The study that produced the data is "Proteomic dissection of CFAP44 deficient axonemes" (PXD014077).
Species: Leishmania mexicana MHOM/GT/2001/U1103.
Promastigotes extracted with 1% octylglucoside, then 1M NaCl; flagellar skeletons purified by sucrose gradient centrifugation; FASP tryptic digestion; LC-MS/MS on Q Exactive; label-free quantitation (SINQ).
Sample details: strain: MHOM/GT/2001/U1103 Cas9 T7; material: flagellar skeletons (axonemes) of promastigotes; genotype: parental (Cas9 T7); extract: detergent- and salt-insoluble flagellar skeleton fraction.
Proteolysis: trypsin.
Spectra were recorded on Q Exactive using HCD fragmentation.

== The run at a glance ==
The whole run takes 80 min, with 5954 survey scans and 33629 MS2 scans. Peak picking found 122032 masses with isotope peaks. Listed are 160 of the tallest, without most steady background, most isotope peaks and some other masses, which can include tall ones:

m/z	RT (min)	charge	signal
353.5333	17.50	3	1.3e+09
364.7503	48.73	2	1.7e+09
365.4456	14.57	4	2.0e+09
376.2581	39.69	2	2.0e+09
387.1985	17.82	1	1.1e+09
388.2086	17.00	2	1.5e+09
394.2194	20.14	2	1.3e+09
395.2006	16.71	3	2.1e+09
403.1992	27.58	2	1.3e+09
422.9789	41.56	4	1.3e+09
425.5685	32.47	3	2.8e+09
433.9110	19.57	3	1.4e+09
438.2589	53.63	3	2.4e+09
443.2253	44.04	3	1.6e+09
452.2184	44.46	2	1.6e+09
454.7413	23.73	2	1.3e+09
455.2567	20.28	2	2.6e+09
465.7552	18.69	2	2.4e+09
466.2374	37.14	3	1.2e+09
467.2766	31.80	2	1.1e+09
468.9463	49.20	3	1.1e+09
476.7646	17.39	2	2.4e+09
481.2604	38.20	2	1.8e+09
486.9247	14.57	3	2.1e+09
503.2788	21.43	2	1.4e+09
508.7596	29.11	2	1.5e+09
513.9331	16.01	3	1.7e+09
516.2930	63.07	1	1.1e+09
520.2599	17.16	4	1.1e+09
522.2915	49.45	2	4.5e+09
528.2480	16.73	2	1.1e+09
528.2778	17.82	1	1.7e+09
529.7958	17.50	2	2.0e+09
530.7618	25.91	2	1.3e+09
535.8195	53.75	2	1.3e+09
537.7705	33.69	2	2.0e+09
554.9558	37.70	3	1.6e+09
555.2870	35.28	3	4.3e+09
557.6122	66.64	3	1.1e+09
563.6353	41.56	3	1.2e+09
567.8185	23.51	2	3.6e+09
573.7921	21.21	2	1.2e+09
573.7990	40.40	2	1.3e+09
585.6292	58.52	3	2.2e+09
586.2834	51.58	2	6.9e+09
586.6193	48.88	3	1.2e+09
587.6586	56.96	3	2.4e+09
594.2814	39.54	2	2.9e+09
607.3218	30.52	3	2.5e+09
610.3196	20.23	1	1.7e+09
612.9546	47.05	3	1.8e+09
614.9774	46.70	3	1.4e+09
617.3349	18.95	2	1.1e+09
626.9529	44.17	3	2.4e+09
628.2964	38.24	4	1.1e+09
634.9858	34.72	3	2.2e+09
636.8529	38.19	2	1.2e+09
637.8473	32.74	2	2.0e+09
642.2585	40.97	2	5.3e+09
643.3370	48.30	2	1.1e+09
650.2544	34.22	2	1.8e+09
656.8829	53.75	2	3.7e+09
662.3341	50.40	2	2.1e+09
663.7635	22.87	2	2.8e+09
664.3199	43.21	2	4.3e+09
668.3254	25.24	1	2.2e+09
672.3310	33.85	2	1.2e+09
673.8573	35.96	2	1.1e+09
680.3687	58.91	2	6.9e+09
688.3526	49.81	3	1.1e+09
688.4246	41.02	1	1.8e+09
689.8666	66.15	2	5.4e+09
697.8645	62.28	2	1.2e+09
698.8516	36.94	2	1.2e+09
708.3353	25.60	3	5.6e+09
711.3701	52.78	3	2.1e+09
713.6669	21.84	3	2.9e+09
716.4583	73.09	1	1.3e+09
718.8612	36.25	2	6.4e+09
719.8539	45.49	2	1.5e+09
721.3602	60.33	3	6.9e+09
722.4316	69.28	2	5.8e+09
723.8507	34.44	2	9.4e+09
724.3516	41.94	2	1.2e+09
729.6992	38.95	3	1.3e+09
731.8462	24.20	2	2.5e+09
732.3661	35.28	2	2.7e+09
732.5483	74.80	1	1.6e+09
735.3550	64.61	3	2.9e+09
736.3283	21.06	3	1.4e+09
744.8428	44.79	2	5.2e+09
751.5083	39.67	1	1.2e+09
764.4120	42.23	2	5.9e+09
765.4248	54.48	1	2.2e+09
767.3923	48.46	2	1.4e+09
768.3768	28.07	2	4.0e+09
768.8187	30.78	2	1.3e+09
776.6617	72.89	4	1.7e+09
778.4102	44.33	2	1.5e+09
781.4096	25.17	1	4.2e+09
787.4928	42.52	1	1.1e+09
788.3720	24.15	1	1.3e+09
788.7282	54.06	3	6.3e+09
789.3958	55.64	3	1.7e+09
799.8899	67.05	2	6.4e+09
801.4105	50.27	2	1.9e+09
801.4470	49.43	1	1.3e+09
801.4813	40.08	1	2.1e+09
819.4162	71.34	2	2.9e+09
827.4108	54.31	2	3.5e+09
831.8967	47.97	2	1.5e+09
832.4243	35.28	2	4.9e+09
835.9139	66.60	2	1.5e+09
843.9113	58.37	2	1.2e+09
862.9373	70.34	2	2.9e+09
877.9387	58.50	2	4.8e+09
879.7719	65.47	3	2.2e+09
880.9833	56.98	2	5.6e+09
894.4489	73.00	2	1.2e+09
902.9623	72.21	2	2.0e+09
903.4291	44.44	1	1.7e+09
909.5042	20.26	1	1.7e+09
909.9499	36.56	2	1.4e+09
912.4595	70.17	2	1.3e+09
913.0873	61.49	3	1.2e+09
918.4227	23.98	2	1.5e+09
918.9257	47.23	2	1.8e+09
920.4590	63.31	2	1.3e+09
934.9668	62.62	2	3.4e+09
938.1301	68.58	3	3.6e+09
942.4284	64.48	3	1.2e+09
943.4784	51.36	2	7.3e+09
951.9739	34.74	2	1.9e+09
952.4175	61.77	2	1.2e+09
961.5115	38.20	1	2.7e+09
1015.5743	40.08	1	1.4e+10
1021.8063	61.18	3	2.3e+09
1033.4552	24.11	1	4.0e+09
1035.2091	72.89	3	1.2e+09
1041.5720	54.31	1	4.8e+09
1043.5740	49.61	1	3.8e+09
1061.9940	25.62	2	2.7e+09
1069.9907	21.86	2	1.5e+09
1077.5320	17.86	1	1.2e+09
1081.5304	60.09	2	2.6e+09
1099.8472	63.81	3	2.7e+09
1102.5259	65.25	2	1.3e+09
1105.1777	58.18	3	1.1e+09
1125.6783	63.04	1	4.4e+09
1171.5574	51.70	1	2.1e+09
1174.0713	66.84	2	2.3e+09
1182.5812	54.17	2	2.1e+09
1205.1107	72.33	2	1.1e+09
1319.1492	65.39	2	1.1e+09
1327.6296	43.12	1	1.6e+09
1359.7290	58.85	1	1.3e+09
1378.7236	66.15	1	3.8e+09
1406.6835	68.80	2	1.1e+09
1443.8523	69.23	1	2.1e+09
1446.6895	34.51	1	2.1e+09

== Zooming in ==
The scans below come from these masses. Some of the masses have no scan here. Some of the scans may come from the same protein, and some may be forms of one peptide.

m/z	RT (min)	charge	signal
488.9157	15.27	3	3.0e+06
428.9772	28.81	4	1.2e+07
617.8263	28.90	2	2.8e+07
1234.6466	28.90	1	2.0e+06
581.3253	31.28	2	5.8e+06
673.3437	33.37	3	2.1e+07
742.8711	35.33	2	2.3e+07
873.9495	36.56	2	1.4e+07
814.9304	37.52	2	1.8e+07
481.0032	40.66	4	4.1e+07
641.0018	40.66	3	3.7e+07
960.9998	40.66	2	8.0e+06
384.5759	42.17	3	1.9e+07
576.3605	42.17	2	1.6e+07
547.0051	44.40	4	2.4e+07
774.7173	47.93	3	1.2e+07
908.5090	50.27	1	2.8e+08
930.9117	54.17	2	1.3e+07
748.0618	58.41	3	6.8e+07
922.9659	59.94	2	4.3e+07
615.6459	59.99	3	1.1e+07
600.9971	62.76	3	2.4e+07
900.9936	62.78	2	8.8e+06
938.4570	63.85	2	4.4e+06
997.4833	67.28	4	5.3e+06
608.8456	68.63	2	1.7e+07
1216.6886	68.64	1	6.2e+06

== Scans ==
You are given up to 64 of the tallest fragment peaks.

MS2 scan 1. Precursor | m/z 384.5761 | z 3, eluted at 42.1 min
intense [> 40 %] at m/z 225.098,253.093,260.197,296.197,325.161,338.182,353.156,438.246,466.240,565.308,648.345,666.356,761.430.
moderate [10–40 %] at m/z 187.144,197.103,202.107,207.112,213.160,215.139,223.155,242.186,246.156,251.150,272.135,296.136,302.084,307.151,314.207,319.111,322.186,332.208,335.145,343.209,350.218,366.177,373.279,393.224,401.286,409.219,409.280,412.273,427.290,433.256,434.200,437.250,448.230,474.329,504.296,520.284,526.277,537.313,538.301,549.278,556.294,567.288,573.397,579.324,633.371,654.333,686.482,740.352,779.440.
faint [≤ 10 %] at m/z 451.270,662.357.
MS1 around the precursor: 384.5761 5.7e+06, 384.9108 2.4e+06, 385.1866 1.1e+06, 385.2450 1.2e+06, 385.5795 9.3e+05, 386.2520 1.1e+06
Peak labels: 187.144: y3++ | 242.186: y2-H2O | 260.197: y2 | 296.136: int. ASH | 296.197: int. IVT-H2O | 314.207: int. IVT | 338.182: int. SHI | 350.218: int. HIV | 353.156: int. GASH | 373.279: y3 | 409.219: int. ASHI | 412.273: y7++ | 427.290: int. IVTI | 437.250: int. SHIV | 438.246: a5 | 448.230: b5-H2O | 466.240: b5 | 474.329: y4 | 573.397: y5 | 579.324: b6 | 686.482: y6 | 761.430: b8-H2O | 779.440: b8
Putative peptide: IGASHIVTILK
How sure: high
Source protein: ribose-phosphate diphosphokinase (LMXM_32_1930, E9B430)

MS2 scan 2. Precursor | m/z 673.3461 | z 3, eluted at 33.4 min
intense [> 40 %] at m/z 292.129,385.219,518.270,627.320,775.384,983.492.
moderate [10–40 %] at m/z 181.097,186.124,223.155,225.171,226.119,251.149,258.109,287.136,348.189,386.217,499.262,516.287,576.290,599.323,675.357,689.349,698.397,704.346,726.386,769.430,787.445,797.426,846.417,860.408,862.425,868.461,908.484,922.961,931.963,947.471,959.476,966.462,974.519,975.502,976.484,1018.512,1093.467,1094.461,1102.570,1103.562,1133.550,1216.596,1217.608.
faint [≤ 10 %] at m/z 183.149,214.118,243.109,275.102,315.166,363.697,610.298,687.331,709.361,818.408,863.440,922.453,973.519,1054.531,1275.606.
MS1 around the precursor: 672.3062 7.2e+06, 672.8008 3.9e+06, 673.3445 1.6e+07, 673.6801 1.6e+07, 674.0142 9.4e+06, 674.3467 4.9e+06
Peak labels: 243.109: int. NQ | 258.109: int. AAD | 315.166: int. ATAA | 363.697: b6++ | 385.219: b3 | 499.262: b4 | 518.270: y9++ | 576.290: y4-NH3 | 599.323: a5 | 610.298: b5-NH3 | 627.320: b5 | 698.397: a6 | 704.346: y5-NH3 | 709.361: b6-NH3 | 726.386: b6 | 769.430: a7 | 775.384: y6-NH3 | 797.426: b7 | 846.417: y7-NH3 | 863.440: y7 | 868.461: b8 | 922.453: b17++ | 922.961: b17++ 13C | 947.471: y8-NH3 | 966.462: b9-NH3 | 983.492: b9 | 1018.512: y9-NH3 | 1054.531: b10 | 1275.606: y12-NH3
Putative peptide: RIDNQVAADATAAQFRDR
How sure: high
Source protein: Uncharacterized protein (LMXM_09_0365, E9AMN7)

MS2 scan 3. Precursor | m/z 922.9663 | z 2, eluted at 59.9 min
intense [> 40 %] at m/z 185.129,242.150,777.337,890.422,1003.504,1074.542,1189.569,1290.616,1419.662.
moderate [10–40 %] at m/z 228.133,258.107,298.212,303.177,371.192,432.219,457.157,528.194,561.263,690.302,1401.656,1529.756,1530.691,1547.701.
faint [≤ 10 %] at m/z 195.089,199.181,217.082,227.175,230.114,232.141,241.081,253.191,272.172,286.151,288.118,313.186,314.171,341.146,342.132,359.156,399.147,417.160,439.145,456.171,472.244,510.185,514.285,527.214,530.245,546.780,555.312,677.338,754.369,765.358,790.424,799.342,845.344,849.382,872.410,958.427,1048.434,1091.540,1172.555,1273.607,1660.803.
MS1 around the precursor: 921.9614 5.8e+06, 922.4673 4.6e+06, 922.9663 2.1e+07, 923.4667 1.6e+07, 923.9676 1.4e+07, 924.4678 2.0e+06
Peak labels: 185.129: b2 | 199.181: int. LL-CO | 217.082: int. TD | 227.175: int. LL | 230.114: int. QE-CO | 232.141: y2 | 242.150: int. LQ | 258.107: int. QE | 286.151: y3-NH3 | 288.118: int. TDA | 298.212: b3 | 303.177: y3 | 341.146: int. QET-H2O | 359.156: int. QET | 371.192: int. LQE | 417.160: int. ETDA | 432.219: y4 | 555.312: b5 | 561.263: y5 | 690.302: y6 | 765.358: y14-H2O++ | 777.337: y7 | 872.410: y8-H2O | 890.422: y8 | 1003.504: y9 | 1074.542: y10 | 1189.569: y11 | 1290.616: y12 | 1401.656: y13-H2O | 1419.662: y13 | 1530.691: y14-NH3 | 1660.803: y15
Putative peptide: ALLQETDALLSEEEAGR
How sure: high
Source protein: Uncharacterized protein (LMXM_09_0365, E9AMN7)

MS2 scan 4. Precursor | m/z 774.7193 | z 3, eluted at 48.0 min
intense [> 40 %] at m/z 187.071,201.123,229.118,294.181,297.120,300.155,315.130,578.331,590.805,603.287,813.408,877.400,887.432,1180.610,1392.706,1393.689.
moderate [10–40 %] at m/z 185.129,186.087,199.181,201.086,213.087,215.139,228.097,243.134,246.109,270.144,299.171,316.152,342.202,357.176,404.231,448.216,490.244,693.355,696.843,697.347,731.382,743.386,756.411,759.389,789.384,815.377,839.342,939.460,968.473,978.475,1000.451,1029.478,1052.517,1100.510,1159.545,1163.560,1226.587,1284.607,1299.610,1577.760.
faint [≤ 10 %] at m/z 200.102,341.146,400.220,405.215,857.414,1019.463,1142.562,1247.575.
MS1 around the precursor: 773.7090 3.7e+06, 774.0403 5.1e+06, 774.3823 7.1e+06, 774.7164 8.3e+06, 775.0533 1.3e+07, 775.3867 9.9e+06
Peak labels: 228.097: b3-H2O | 246.109: b3 | 294.181: y2 | 299.171: int. LGQ | 300.155: int. IDA | 315.130: b4-H2O | 316.152: int. SID | 341.146: int. QPD | 357.176: int. DALG | 404.231: y3-H2O | 405.215: y3-NH3 | 578.331: y5 | 590.805: y10++ | 603.287: int. PARYN[+0.9840] | 693.355: y6 | 696.843: y12++ | 789.384: y14++ | 1180.610: y10 | 1392.706: y12 | 1577.760: y14
Putative peptide: SASSIDALGQPDPARYN[+0.9840]GVQFK
How sure: fairly high
Source protein: Uncharacterized protein (LMXM_09_0365, E9AMN7)

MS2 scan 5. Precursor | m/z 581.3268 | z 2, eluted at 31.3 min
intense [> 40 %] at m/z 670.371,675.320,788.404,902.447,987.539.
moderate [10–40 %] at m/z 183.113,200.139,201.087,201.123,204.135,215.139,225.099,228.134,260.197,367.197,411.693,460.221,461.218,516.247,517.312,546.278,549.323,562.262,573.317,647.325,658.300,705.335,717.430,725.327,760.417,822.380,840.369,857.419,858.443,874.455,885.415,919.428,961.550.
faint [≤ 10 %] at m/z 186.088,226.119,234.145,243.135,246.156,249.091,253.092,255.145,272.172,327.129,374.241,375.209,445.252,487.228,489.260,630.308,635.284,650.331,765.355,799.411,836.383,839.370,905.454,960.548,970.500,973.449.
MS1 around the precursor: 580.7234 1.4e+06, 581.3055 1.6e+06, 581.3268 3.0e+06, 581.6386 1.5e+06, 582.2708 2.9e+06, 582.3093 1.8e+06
Peak labels: 260.197: y2 | 374.241: y3 | 489.260: b4 | 546.278: b5 | 647.325: a6 | 658.300: b6-NH3 | 675.320: b6 | 788.404: b7 | 874.455: a8 | 885.415: b8-NH3 | 902.447: b8
Putative peptide: RFANGELNIK
How sure: fairly high
Source protein: ribose-phosphate diphosphokinase (LMXM_32_1930, E9B430)

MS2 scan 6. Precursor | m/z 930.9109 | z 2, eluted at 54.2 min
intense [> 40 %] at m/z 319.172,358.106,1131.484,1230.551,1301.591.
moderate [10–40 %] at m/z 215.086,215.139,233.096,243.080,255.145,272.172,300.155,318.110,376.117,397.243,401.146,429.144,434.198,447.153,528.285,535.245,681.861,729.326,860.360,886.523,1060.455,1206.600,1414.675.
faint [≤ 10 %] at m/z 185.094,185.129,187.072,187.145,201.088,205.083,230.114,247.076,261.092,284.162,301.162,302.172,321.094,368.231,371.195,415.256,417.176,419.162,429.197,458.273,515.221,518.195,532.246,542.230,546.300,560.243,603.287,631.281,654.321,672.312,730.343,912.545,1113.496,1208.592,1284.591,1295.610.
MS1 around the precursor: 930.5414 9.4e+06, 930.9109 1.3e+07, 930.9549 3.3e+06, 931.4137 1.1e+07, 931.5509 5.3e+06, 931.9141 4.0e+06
Peak labels: -
Putative peptide: no peptide assigned

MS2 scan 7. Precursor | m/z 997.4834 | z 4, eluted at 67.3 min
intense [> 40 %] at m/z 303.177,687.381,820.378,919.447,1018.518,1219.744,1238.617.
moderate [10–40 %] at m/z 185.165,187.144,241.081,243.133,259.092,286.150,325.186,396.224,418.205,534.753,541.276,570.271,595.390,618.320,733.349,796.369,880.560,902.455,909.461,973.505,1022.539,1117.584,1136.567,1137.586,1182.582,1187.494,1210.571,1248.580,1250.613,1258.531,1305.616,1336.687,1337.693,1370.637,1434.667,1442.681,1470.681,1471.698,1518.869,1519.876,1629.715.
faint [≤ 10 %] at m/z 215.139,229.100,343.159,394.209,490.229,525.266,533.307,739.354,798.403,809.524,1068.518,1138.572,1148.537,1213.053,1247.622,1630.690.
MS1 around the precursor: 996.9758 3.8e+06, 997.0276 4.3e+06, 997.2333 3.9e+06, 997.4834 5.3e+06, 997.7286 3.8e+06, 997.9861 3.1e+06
Peak labels: 185.165: a2 | 187.144: int. LT-CO | 215.139: int. LT | 241.081: int. EE-H2O | 243.133: int. LE | 259.092: int. EE | 286.150: y2-NH3 | 303.177: y2 | 418.205: y3 | 618.320: y5 | 733.349: y6 | 739.354: b7 | 796.369: b8 | 820.378: y7 | 909.461: b9 | 919.447: y8 | 1018.518: y9 | 1022.539: b10 | 1068.518: b20++ | 1117.584: y10 | 1148.537: b21++ | 1213.053: b22++ | 1238.617: b12 | 1248.580: b23++
Putative peptide: VIAC[+57.0215]ASHGILTDPAC[+57.0215]DRINAC[+57.0215]EALEEVVVSDSIDQR at M+3
How sure: fairly high
Source protein: ribose-phosphate diphosphokinase (LMXM_32_1930, E9B430)

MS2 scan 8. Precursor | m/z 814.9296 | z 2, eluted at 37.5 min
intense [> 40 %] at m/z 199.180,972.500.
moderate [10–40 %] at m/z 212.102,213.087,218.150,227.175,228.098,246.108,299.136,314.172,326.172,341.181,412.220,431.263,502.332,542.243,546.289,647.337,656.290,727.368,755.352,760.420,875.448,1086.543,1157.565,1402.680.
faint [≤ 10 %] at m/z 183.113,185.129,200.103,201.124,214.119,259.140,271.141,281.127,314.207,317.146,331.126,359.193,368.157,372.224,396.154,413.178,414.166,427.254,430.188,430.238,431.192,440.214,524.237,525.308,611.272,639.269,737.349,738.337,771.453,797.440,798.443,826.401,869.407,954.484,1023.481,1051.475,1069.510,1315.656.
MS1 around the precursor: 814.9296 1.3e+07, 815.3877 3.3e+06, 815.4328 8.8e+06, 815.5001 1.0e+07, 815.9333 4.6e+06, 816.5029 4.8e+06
Peak labels: 199.180: a2 | 201.124: y2-NH3 | 212.102: int. NP | 213.087: int. PD | 214.119: int. NV | 218.150: y2 | 227.175: b2 | 228.098: int. SGT-H2O | 246.108: int. SGT | 314.207: b3 | 317.146: int. SGTA | 326.172: int. PDL | 331.126: int. TDN | 359.193: int. ISGT | 431.263: y4 | 440.214: int. NPDL | 525.308: b6-H2O | 542.243: int. PDLTD | 546.289: y5 | 647.337: y6 | 656.290: int. PDLTDN | 760.420: y7 | 875.448: y8 | 954.484: y9-H2O | 972.500: y9 | 1069.510: y10-NH3 | 1086.543: y10 | 1315.656: y13 | 1402.680: y14
Putative peptide: LISGTANPDLTDNVAK
How sure: high
Source protein: ribose-phosphate diphosphokinase (LMXM_32_1930, E9B430)

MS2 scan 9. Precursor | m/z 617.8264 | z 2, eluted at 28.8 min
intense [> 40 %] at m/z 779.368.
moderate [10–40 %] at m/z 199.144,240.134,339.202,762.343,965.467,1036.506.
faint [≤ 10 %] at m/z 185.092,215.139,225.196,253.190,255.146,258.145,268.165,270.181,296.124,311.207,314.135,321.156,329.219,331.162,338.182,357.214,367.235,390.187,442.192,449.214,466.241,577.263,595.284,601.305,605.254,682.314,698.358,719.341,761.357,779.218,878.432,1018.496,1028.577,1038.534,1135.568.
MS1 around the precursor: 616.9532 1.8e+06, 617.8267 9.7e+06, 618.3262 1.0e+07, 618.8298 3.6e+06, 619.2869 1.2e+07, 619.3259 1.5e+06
Peak labels: 185.092: int. PS | 199.144: b2 | 240.134: int. VAS-H2O | 258.145: int. VAS | 270.181: b3 | 296.124: int. PSE-H2O | 314.135: int. PSE | 321.156: y2-NH3 | 329.219: a4 | 338.182: y2 | 339.202: b4-H2O | 357.214: b4 | 390.187: y6++ | 442.192: int. PSEQ | 449.214: y3-NH3 | 466.241: y3 | 595.284: y4 | 605.254: int. PSEQY | 682.314: y5 | 761.357: y6-H2O | 762.343: y6-NH3 | 779.368: y6 | 878.432: y7 | 965.467: y8 | 1018.496: y9-H2O | 1036.506: y9 | 1135.568: y10
Putative peptide: VVASVPSEQYR
How sure: high
Source protein: Uncharacterized protein (LMXM_09_0365, E9AMN7)

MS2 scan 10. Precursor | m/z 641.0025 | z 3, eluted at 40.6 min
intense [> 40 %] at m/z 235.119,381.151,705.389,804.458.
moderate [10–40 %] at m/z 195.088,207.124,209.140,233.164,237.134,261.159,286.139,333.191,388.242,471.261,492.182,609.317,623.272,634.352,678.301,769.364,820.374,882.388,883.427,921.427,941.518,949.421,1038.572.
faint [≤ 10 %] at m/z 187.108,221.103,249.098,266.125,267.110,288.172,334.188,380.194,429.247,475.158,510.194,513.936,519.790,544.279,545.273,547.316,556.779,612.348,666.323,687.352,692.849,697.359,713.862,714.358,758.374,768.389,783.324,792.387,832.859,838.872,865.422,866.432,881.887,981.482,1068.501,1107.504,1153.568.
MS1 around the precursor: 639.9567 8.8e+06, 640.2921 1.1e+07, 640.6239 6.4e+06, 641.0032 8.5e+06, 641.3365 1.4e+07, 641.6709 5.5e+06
Peak labels: 195.088: int. HG | 207.124: int. PH-CO | 209.140: int. HV-CO | 233.164: a2 | 235.119: int. PH | 237.134: int. HV | 249.098: int. EH-H2O | 261.159: b2 | 266.125: int. HGA | 267.110: int. EH | 334.188: int. PHV | 380.194: int. LEH | 381.151: int. HGAD | 429.247: y4-NH3 | 471.261: y9++ | 519.790: y10++ | 547.316: y5 | 634.352: y6 | 697.359: b6 | 705.389: y7 | 768.389: b7 | 804.458: y8 | 865.422: b8-H2O | 883.427: b8 | 941.518: y9 | 1038.572: y10
Putative peptide: FLLEHGADPHVASTTGLR
How sure: high
Source protein: Uncharacterized protein (LMXM_09_0365, E9AMN7)

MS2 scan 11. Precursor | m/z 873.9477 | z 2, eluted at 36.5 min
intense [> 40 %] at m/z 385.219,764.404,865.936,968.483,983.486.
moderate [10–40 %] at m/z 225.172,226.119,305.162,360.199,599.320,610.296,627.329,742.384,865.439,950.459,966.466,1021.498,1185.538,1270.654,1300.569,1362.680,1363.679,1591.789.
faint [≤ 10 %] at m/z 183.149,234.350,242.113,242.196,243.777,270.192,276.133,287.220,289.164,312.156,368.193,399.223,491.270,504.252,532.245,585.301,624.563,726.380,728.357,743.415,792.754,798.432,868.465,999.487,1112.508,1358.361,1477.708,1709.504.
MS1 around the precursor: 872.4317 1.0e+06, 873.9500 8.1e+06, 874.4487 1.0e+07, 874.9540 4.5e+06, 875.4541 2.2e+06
Relative to scan 2, this peptide measures about 271.14 Da lighter. The peaks in common include that scan's b3, b5, b6, b8 and b9.
Peak labels: 242.196: a2 | 270.192: b2 | 276.133: int. QF | 305.162: y2-NH3 | 368.193: b3-NH3 | 385.219: b3 | 504.252: y4-NH3 | 610.296: b5-NH3 | 627.329: b5 | 726.380: b6 | 764.404: y7 | 865.439: precursor-NH3++ | 868.465: b8 | 950.459: y9 | 966.466: b9-NH3 | 983.486: b9 | 1021.498: y10 | 1362.680: y13 | 1363.679: y13 13C | 1477.708: y14
Putative peptide: RIDNQVAADATAAQFR
How sure: fairly high
Source protein: Uncharacterized protein (LMXM_09_0365, E9AMN7)

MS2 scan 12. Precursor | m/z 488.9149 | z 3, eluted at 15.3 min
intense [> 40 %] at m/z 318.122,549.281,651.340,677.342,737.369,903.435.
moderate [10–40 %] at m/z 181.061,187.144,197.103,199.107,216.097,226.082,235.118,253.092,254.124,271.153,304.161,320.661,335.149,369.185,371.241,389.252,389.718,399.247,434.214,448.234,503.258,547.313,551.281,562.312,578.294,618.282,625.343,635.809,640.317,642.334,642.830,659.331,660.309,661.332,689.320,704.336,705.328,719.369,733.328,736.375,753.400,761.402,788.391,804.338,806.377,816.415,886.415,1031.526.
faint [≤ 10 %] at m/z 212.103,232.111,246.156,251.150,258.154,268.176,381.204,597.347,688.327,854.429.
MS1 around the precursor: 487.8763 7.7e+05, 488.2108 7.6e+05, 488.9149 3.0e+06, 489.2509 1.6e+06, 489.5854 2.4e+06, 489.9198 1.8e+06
Peak labels: 271.153: int. GGR | 318.122: y2-NH3 | 335.149: y2 | 399.247: int. GGRK | 434.214: b4 | 448.234: y3 | 549.281: y4 | 562.312: b5 | 642.334: b6-NH3 | 642.830: y11-NH3++ | 651.340: y11++ | 659.331: y5-H2O | 660.309: y5-NH3 | 677.342: y5 | 806.377: y6 | 886.415: y7-NH3 | 903.435: y7 | 1031.526: y8
Putative peptide: YGGRKPEQTIC[+57.0215]R
How sure: fairly high
Source protein: Uncharacterized protein (LMXM_36_1490, E9ASR9)

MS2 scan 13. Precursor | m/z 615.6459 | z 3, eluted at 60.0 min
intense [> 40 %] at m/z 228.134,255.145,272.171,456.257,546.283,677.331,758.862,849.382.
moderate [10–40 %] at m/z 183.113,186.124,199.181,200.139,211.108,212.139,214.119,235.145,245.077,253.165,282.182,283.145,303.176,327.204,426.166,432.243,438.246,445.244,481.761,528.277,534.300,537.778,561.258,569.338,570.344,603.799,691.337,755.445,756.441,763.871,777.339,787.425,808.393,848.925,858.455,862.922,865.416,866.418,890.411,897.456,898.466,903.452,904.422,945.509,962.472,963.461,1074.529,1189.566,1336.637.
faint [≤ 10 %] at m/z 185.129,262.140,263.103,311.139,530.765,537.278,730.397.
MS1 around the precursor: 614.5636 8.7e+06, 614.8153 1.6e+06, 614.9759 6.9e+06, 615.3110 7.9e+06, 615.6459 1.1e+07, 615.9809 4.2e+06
The same neutral mass as scan 3, at another charge and at about the same time. Recurring here: scan 3's b2, y3, y5, y7, y8, y10 and y11.
Peak labels: 185.129: b2 | 303.176: y3 | 537.778: y10++ | 561.258: y5 | 777.339: y7 | 890.411: y8 | 1074.529: y10 | 1189.566: y11
Putative peptide: ALLQETDALLSEEEAGR
How sure: fairly high
Source protein: Uncharacterized protein (LMXM_09_0365, E9AMN7)

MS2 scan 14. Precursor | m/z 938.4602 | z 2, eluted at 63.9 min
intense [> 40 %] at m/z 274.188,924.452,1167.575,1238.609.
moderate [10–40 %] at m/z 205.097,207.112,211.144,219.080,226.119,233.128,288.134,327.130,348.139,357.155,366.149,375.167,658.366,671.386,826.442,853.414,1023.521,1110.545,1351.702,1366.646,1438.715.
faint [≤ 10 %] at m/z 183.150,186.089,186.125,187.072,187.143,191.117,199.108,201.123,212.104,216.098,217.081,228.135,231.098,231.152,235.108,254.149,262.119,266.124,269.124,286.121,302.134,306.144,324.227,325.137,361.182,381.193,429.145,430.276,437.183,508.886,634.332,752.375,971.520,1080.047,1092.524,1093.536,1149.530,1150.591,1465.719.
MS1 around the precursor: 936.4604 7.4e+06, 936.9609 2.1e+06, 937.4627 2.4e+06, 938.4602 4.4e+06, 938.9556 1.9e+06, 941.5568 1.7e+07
Peak labels: -
Putative peptide: unidentified

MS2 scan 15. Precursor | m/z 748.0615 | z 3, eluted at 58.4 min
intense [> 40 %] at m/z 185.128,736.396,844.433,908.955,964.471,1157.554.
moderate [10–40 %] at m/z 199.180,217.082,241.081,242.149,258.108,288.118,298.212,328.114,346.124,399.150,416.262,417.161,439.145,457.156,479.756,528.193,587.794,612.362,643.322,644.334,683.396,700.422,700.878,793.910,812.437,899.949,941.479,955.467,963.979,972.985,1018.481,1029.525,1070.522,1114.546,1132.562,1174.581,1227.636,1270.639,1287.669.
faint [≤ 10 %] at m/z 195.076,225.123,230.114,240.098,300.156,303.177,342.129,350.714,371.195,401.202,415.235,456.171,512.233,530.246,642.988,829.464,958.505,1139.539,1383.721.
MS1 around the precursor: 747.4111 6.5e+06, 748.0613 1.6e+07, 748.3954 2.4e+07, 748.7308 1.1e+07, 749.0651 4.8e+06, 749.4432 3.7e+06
Relative to scan 3, this peptide measures about 397.24 Da heavier. Shared peaks include scan 3's b2 and b3. Shifted by that mass: that scan's y3 to 700.422 (y6 here), y4 to 829.464 (y7 here), y5 to 958.505 (y8 here), y7 to 1174.581 (y10 here), y8 to 1287.669 (y11 here).
Peak labels: 185.128: b2 | 217.082: int. TD | 230.114: int. QE-CO | 240.098: int. QE-H2O | 242.149: int. LQ | 258.108: int. QE | 288.118: int. TDA | 298.212: b3 | 300.156: int. DAL | 303.177: y2 | 328.114: int. ETD-H2O | 346.124: int. ETD | 350.714: y6++ | 371.195: int. LQE | 401.202: int. TDAL | 415.235: y7++ | 416.262: y3 | 417.161: int. ETDA | 479.756: y8++ | 587.794: y10++ | 612.362: y5-NH3 | 644.334: y11++ | 683.396: y6-NH3 | 700.422: y6 | 700.878: y12++ | 736.396: y13++ | 793.910: y14++ | 812.437: y7-NH3 | 829.464: y7 | 844.433: y15++ | 899.949: y16-H2O++ | 908.955: y16++ | 941.479: y8-NH3 | 958.505: y8 | 963.979: y17-H2O++ | 964.471: y17-NH3++ | 972.985: y17++ | 1029.525: y18++ | 1070.522: y9-NH3 | 1157.554: y10-NH3 | 1174.581: y10 | 1270.639: y11-NH3 | 1287.669: y11 | 1383.721: y12-NH3
Putative peptide: ALLQETDALLSEEEAGRLQR
How sure: high
Source protein: Uncharacterized protein (LMXM_09_0365, E9AMN7)

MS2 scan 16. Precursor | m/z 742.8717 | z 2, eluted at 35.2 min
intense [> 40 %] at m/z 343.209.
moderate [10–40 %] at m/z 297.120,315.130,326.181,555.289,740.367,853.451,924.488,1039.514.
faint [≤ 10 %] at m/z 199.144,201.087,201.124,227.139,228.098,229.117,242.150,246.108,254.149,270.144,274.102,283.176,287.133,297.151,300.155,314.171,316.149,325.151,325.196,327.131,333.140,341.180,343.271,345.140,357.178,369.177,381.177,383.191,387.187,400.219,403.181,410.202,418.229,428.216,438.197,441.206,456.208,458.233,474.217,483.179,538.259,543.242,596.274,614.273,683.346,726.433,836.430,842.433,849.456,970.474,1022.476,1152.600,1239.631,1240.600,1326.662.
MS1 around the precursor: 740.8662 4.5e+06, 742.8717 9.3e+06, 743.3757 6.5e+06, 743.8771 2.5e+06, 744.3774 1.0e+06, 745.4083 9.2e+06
Against scan 4, this peptide measures about 837.41 Da lighter. Shared peaks include scan 4's b3. Shifted by that mass: scan 4's y10 to 343.209 (y3 here), y12 to 555.289 (y5 here), y14 to 740.367 (y7 here).
Peak labels: 201.124: int. SI | 228.098: b3-H2O | 229.117: int. ID | 242.150: int. ALG | 246.108: b3 | 300.155: int. IDA | 315.130: b4-H2O | 316.149: int. SID | 325.196: y3-H2O | 326.181: y3-NH3 | 333.140: b4 | 343.209: y3 | 357.178: int. DALG | 381.177: int. PDPA | 387.187: int. SIDA | 403.181: int. SSID | 428.216: b5-H2O | 438.197: int. QPDP | 441.206: y4-NH3 | 458.233: y4 | 538.259: y5-NH3 | 543.242: b6-H2O | 555.289: y5 | 614.273: b7-H2O | 683.346: y6 | 740.367: y7 | 836.430: y8-NH3 | 853.451: y8 | 924.488: y9 | 1039.514: y10 | 1152.600: y11 | 1239.631: y12 | 1326.662: y13
Putative peptide: SASSIDALGQPDPAR
How sure: high
Source protein: Uncharacterized protein (LMXM_09_0365, E9AMN7)

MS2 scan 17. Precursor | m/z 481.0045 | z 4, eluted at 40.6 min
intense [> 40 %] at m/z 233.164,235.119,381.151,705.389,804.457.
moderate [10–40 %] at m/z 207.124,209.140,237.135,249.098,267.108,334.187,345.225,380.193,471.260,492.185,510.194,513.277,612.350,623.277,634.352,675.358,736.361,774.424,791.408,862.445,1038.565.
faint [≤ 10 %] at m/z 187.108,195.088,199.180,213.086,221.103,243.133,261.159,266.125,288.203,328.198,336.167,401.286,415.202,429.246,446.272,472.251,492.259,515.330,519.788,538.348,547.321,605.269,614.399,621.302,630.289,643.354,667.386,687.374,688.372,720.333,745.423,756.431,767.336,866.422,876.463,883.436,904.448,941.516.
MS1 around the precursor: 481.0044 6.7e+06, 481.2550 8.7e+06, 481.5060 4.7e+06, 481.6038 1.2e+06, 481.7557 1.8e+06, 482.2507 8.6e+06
Same neutral mass as scan 10, at another charge and at about the same time. Recurring here: that scan's y5, y6, y7, y8, y9, y9++, y10 and y10++.
Peak labels: 233.164: a2 | 261.159: b2 | 266.125: int. HGA | 288.203: y2 | 328.198: y3-NH3 | 334.187: int. PHV | 345.225: y3 | 380.193: int. LEH | 381.151: int. HGAD | 429.246: y4-NH3 | 446.272: y4 | 471.260: y9++ | 492.259: int. PHVAS | 519.788: y10++ | 547.321: y5 | 634.352: y6 | 687.374: y7-H2O | 705.389: y7 | 804.457: y8 | 883.436: b8 | 941.516: y9 | 1038.565: y10
Putative peptide: FLLEHGADPHVASTTGLR
How sure: high
Source protein: Uncharacterized protein (LMXM_09_0365, E9AMN7)
Another precursor seems to contribute: RQLDVYEHILR (3+), giving 401.286: y3 | 513.277: b4 | 538.348: y4 | 612.350: b5 | 667.386: y5 | 904.448: b7

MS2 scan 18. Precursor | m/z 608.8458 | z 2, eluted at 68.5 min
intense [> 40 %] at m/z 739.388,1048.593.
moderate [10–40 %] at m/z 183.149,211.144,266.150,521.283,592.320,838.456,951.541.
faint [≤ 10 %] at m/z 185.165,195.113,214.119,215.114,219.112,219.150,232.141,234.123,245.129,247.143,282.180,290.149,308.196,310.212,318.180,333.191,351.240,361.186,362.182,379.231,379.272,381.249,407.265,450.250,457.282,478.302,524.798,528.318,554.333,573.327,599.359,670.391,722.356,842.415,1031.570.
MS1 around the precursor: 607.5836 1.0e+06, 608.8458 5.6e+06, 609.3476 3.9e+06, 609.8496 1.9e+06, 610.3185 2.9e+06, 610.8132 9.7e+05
Peak labels: 183.149: int. PL-CO | 195.113: int. PP | 211.144: int. PL | 214.119: int. AAA | 215.114: y2-NH3 | 219.112: int. FA | 219.150: int. VF-CO | 232.141: y2 | 247.143: int. VF | 266.150: b3 | 290.149: int. FAA | 308.196: int. PPL | 310.212: int. PLV | 318.180: int. VFA | 351.240: a4 | 361.186: int. FAAA | 362.182: y3-NH3 | 379.231: b4 | 407.265: int. PPLV | 450.250: y4 | 457.282: int. PLVF | 478.302: b5 | 521.283: y5 | 524.798: y10++ | 528.318: int. PLVFA | 554.333: int. PPLVF | 573.327: y11++ | 592.320: y6 | 599.359: int. PLVFAA | 722.356: y7-NH3 | 739.388: y7 | 838.456: y8 | 951.541: y9 | 1031.570: y10-NH3 | 1048.593: y10
Putative peptide: APPLVFAAAFGR
How sure: high
Source protein: Uncharacterized protein (LMXM_09_0365, E9AMN7)

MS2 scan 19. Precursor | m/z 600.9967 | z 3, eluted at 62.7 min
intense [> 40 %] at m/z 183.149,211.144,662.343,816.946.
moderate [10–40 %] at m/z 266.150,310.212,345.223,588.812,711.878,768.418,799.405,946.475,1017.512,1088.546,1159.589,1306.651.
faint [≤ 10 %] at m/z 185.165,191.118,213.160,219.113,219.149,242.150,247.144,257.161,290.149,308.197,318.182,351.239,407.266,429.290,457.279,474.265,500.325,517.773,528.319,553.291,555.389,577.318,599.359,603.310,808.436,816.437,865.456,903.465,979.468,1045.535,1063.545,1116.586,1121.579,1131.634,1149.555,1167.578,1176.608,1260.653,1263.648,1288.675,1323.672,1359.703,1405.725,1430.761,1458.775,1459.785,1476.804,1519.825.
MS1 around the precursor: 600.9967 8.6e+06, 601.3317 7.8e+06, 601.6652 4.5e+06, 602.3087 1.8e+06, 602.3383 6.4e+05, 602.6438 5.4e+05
Relative to scan 18, the neutral mass is about 584.29 Da heavier. Shared peaks include scan 18's b3. Moved by the same mass, divided by the ion's charge: scan 18's y2 to 816.437 (y7 here), y6 to 1176.608 (y11 here), y7 to 1323.672 (y12 here), y10++ to 816.946 (y15++ here).
Peak labels: 183.149: int. PL-CO | 185.165: int. LV-CO | 191.118: int. FA-CO | 211.144: int. PL | 213.160: int. LV | 219.113: int. FA | 219.149: int. VF-CO | 247.144: int. VF | 257.161: y2-NH3 | 266.150: b3 | 290.149: int. FAA | 308.197: int. PPL | 310.212: int. PLV | 318.182: int. VFA | 345.223: y3 | 407.266: int. PPLV | 457.279: int. PLVF | 474.265: y4 | 517.773: y9++ | 528.319: int. PLVFA | 553.291: y10++ | 577.318: y16+++ | 588.812: y11++ | 599.359: int. PLVFAA | 603.310: y5 | 662.343: y12++ | 711.878: y13++ | 768.418: y14++ | 799.405: y7-NH3 | 808.436: y15-NH3++ | 816.437: y7 | 816.946: y15++ | 946.475: y8-NH3 | 1017.512: y9-NH3 | 1088.546: y10-NH3 | 1159.589: y11-NH3 | 1176.608: y11 | 1306.651: y12-NH3 | 1323.672: y12 | 1405.725: y13-NH3
Putative peptide: APPLVFAAAFGREEAVR
How sure: high
Source protein: Uncharacterized protein (LMXM_09_0365, E9AMN7)

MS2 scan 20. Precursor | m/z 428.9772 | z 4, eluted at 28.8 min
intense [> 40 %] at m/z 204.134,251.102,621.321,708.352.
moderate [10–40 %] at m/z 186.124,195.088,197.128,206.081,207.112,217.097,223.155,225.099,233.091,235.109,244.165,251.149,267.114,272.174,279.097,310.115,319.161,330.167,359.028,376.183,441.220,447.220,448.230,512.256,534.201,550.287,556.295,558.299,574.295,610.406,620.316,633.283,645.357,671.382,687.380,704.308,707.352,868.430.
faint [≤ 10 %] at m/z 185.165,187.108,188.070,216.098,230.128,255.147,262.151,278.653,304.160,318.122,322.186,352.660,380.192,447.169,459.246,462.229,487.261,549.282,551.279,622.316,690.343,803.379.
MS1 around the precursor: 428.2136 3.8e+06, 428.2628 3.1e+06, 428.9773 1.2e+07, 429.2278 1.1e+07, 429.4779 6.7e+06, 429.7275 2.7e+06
Peak labels: 223.155: a2 | 251.149: b2 | 304.160: y2 | 441.220: y3 | 512.256: y4 | 551.279: y10-NH3++ | 868.430: y8
Putative peptide: HLTVGSLHGDALAHER
How sure: fairly high
Source protein: Uncharacterized protein (LMXM_36_1490, E9ASR9)
Another precursor seems to contribute: FSATLC[+57.0215]R (2+), giving 235.109: b2 | 448.230: y3 | 549.282: y4 | 620.316: y5 | 707.352: y6

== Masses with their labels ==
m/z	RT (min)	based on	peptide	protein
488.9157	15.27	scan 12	YGGRKPEQTIC[+57.0215]R	Uncharacterized protein (E9ASR9)
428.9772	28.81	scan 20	HLTVGSLHGDALAHER	Uncharacterized protein (E9ASR9)
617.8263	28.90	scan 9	VVASVPSEQYR	Uncharacterized protein (E9AMN7)
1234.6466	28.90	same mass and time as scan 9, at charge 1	VVASVPSEQYR	Uncharacterized protein (E9AMN7)
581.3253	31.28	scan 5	RFANGELNIK	ribose-phosphate diphosphokinase (E9B430)
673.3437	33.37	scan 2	RIDNQVAADATAAQFRDR	Uncharacterized protein (E9AMN7)
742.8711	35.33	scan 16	SASSIDALGQPDPAR	Uncharacterized protein (E9AMN7)
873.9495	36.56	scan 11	RIDNQVAADATAAQFR	Uncharacterized protein (E9AMN7)
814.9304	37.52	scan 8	LISGTANPDLTDNVAK	ribose-phosphate diphosphokinase (E9B430)
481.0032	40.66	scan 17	FLLEHGADPHVASTTGLR	Uncharacterized protein (E9AMN7)
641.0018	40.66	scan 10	FLLEHGADPHVASTTGLR	Uncharacterized protein (E9AMN7)
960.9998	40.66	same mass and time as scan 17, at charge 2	FLLEHGADPHVASTTGLR	Uncharacterized protein (E9AMN7)
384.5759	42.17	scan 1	IGASHIVTILK	ribose-phosphate diphosphokinase (E9B430)
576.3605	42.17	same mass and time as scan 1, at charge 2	IGASHIVTILK	ribose-phosphate diphosphokinase (E9B430)
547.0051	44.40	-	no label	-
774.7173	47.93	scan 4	SASSIDALGQPDPARYN[+0.9840]GVQFK	Uncharacterized protein (E9AMN7)
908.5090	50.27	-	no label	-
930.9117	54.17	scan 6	no label	-
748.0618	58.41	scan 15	ALLQETDALLSEEEAGRLQR	Uncharacterized protein (E9AMN7)
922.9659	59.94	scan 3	ALLQETDALLSEEEAGR	Uncharacterized protein (E9AMN7)
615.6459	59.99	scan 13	ALLQETDALLSEEEAGR	Uncharacterized protein (E9AMN7)
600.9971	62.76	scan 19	APPLVFAAAFGREEAVR	Uncharacterized protein (E9AMN7)
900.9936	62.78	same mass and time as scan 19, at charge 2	APPLVFAAAFGREEAVR	Uncharacterized protein (E9AMN7)
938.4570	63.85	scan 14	no label	-
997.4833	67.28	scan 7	VIAC[+57.0215]ASHGILTDPAC[+57.0215]DRINAC[+57.0215]EALEEVVVSDSIDQR at M+3	ribose-phosphate diphosphokinase (E9B430)
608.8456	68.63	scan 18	APPLVFAAAFGR	Uncharacterized protein (E9AMN7)
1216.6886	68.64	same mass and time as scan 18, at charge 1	APPLVFAAAFGR	Uncharacterized protein (E9AMN7)

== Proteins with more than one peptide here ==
- Scans 1, 5, 7 and 8: 4 peptides of ribose-phosphate diphosphokinase (LMXM_32_1930, E9B430). These scans cover residues 38-53, 66-75, 223-233 and 283-318 of its 356 residues.
- Scans 2, 3, 4, 9, 10, 11, 13, 15, 16, 17, 18 and 19: 10 peptides of Uncharacterized protein (LMXM_09_0365, E9AMN7). These scans cover residues 48-85, 89-99, 125-146 and 153-187 of its 210 residues.
- Scans 12 and 20: 2 peptides of Uncharacterized protein (LMXM_36_1490, E9ASR9). These scans cover residues 465-480 and 636-647 of its 1199 residues.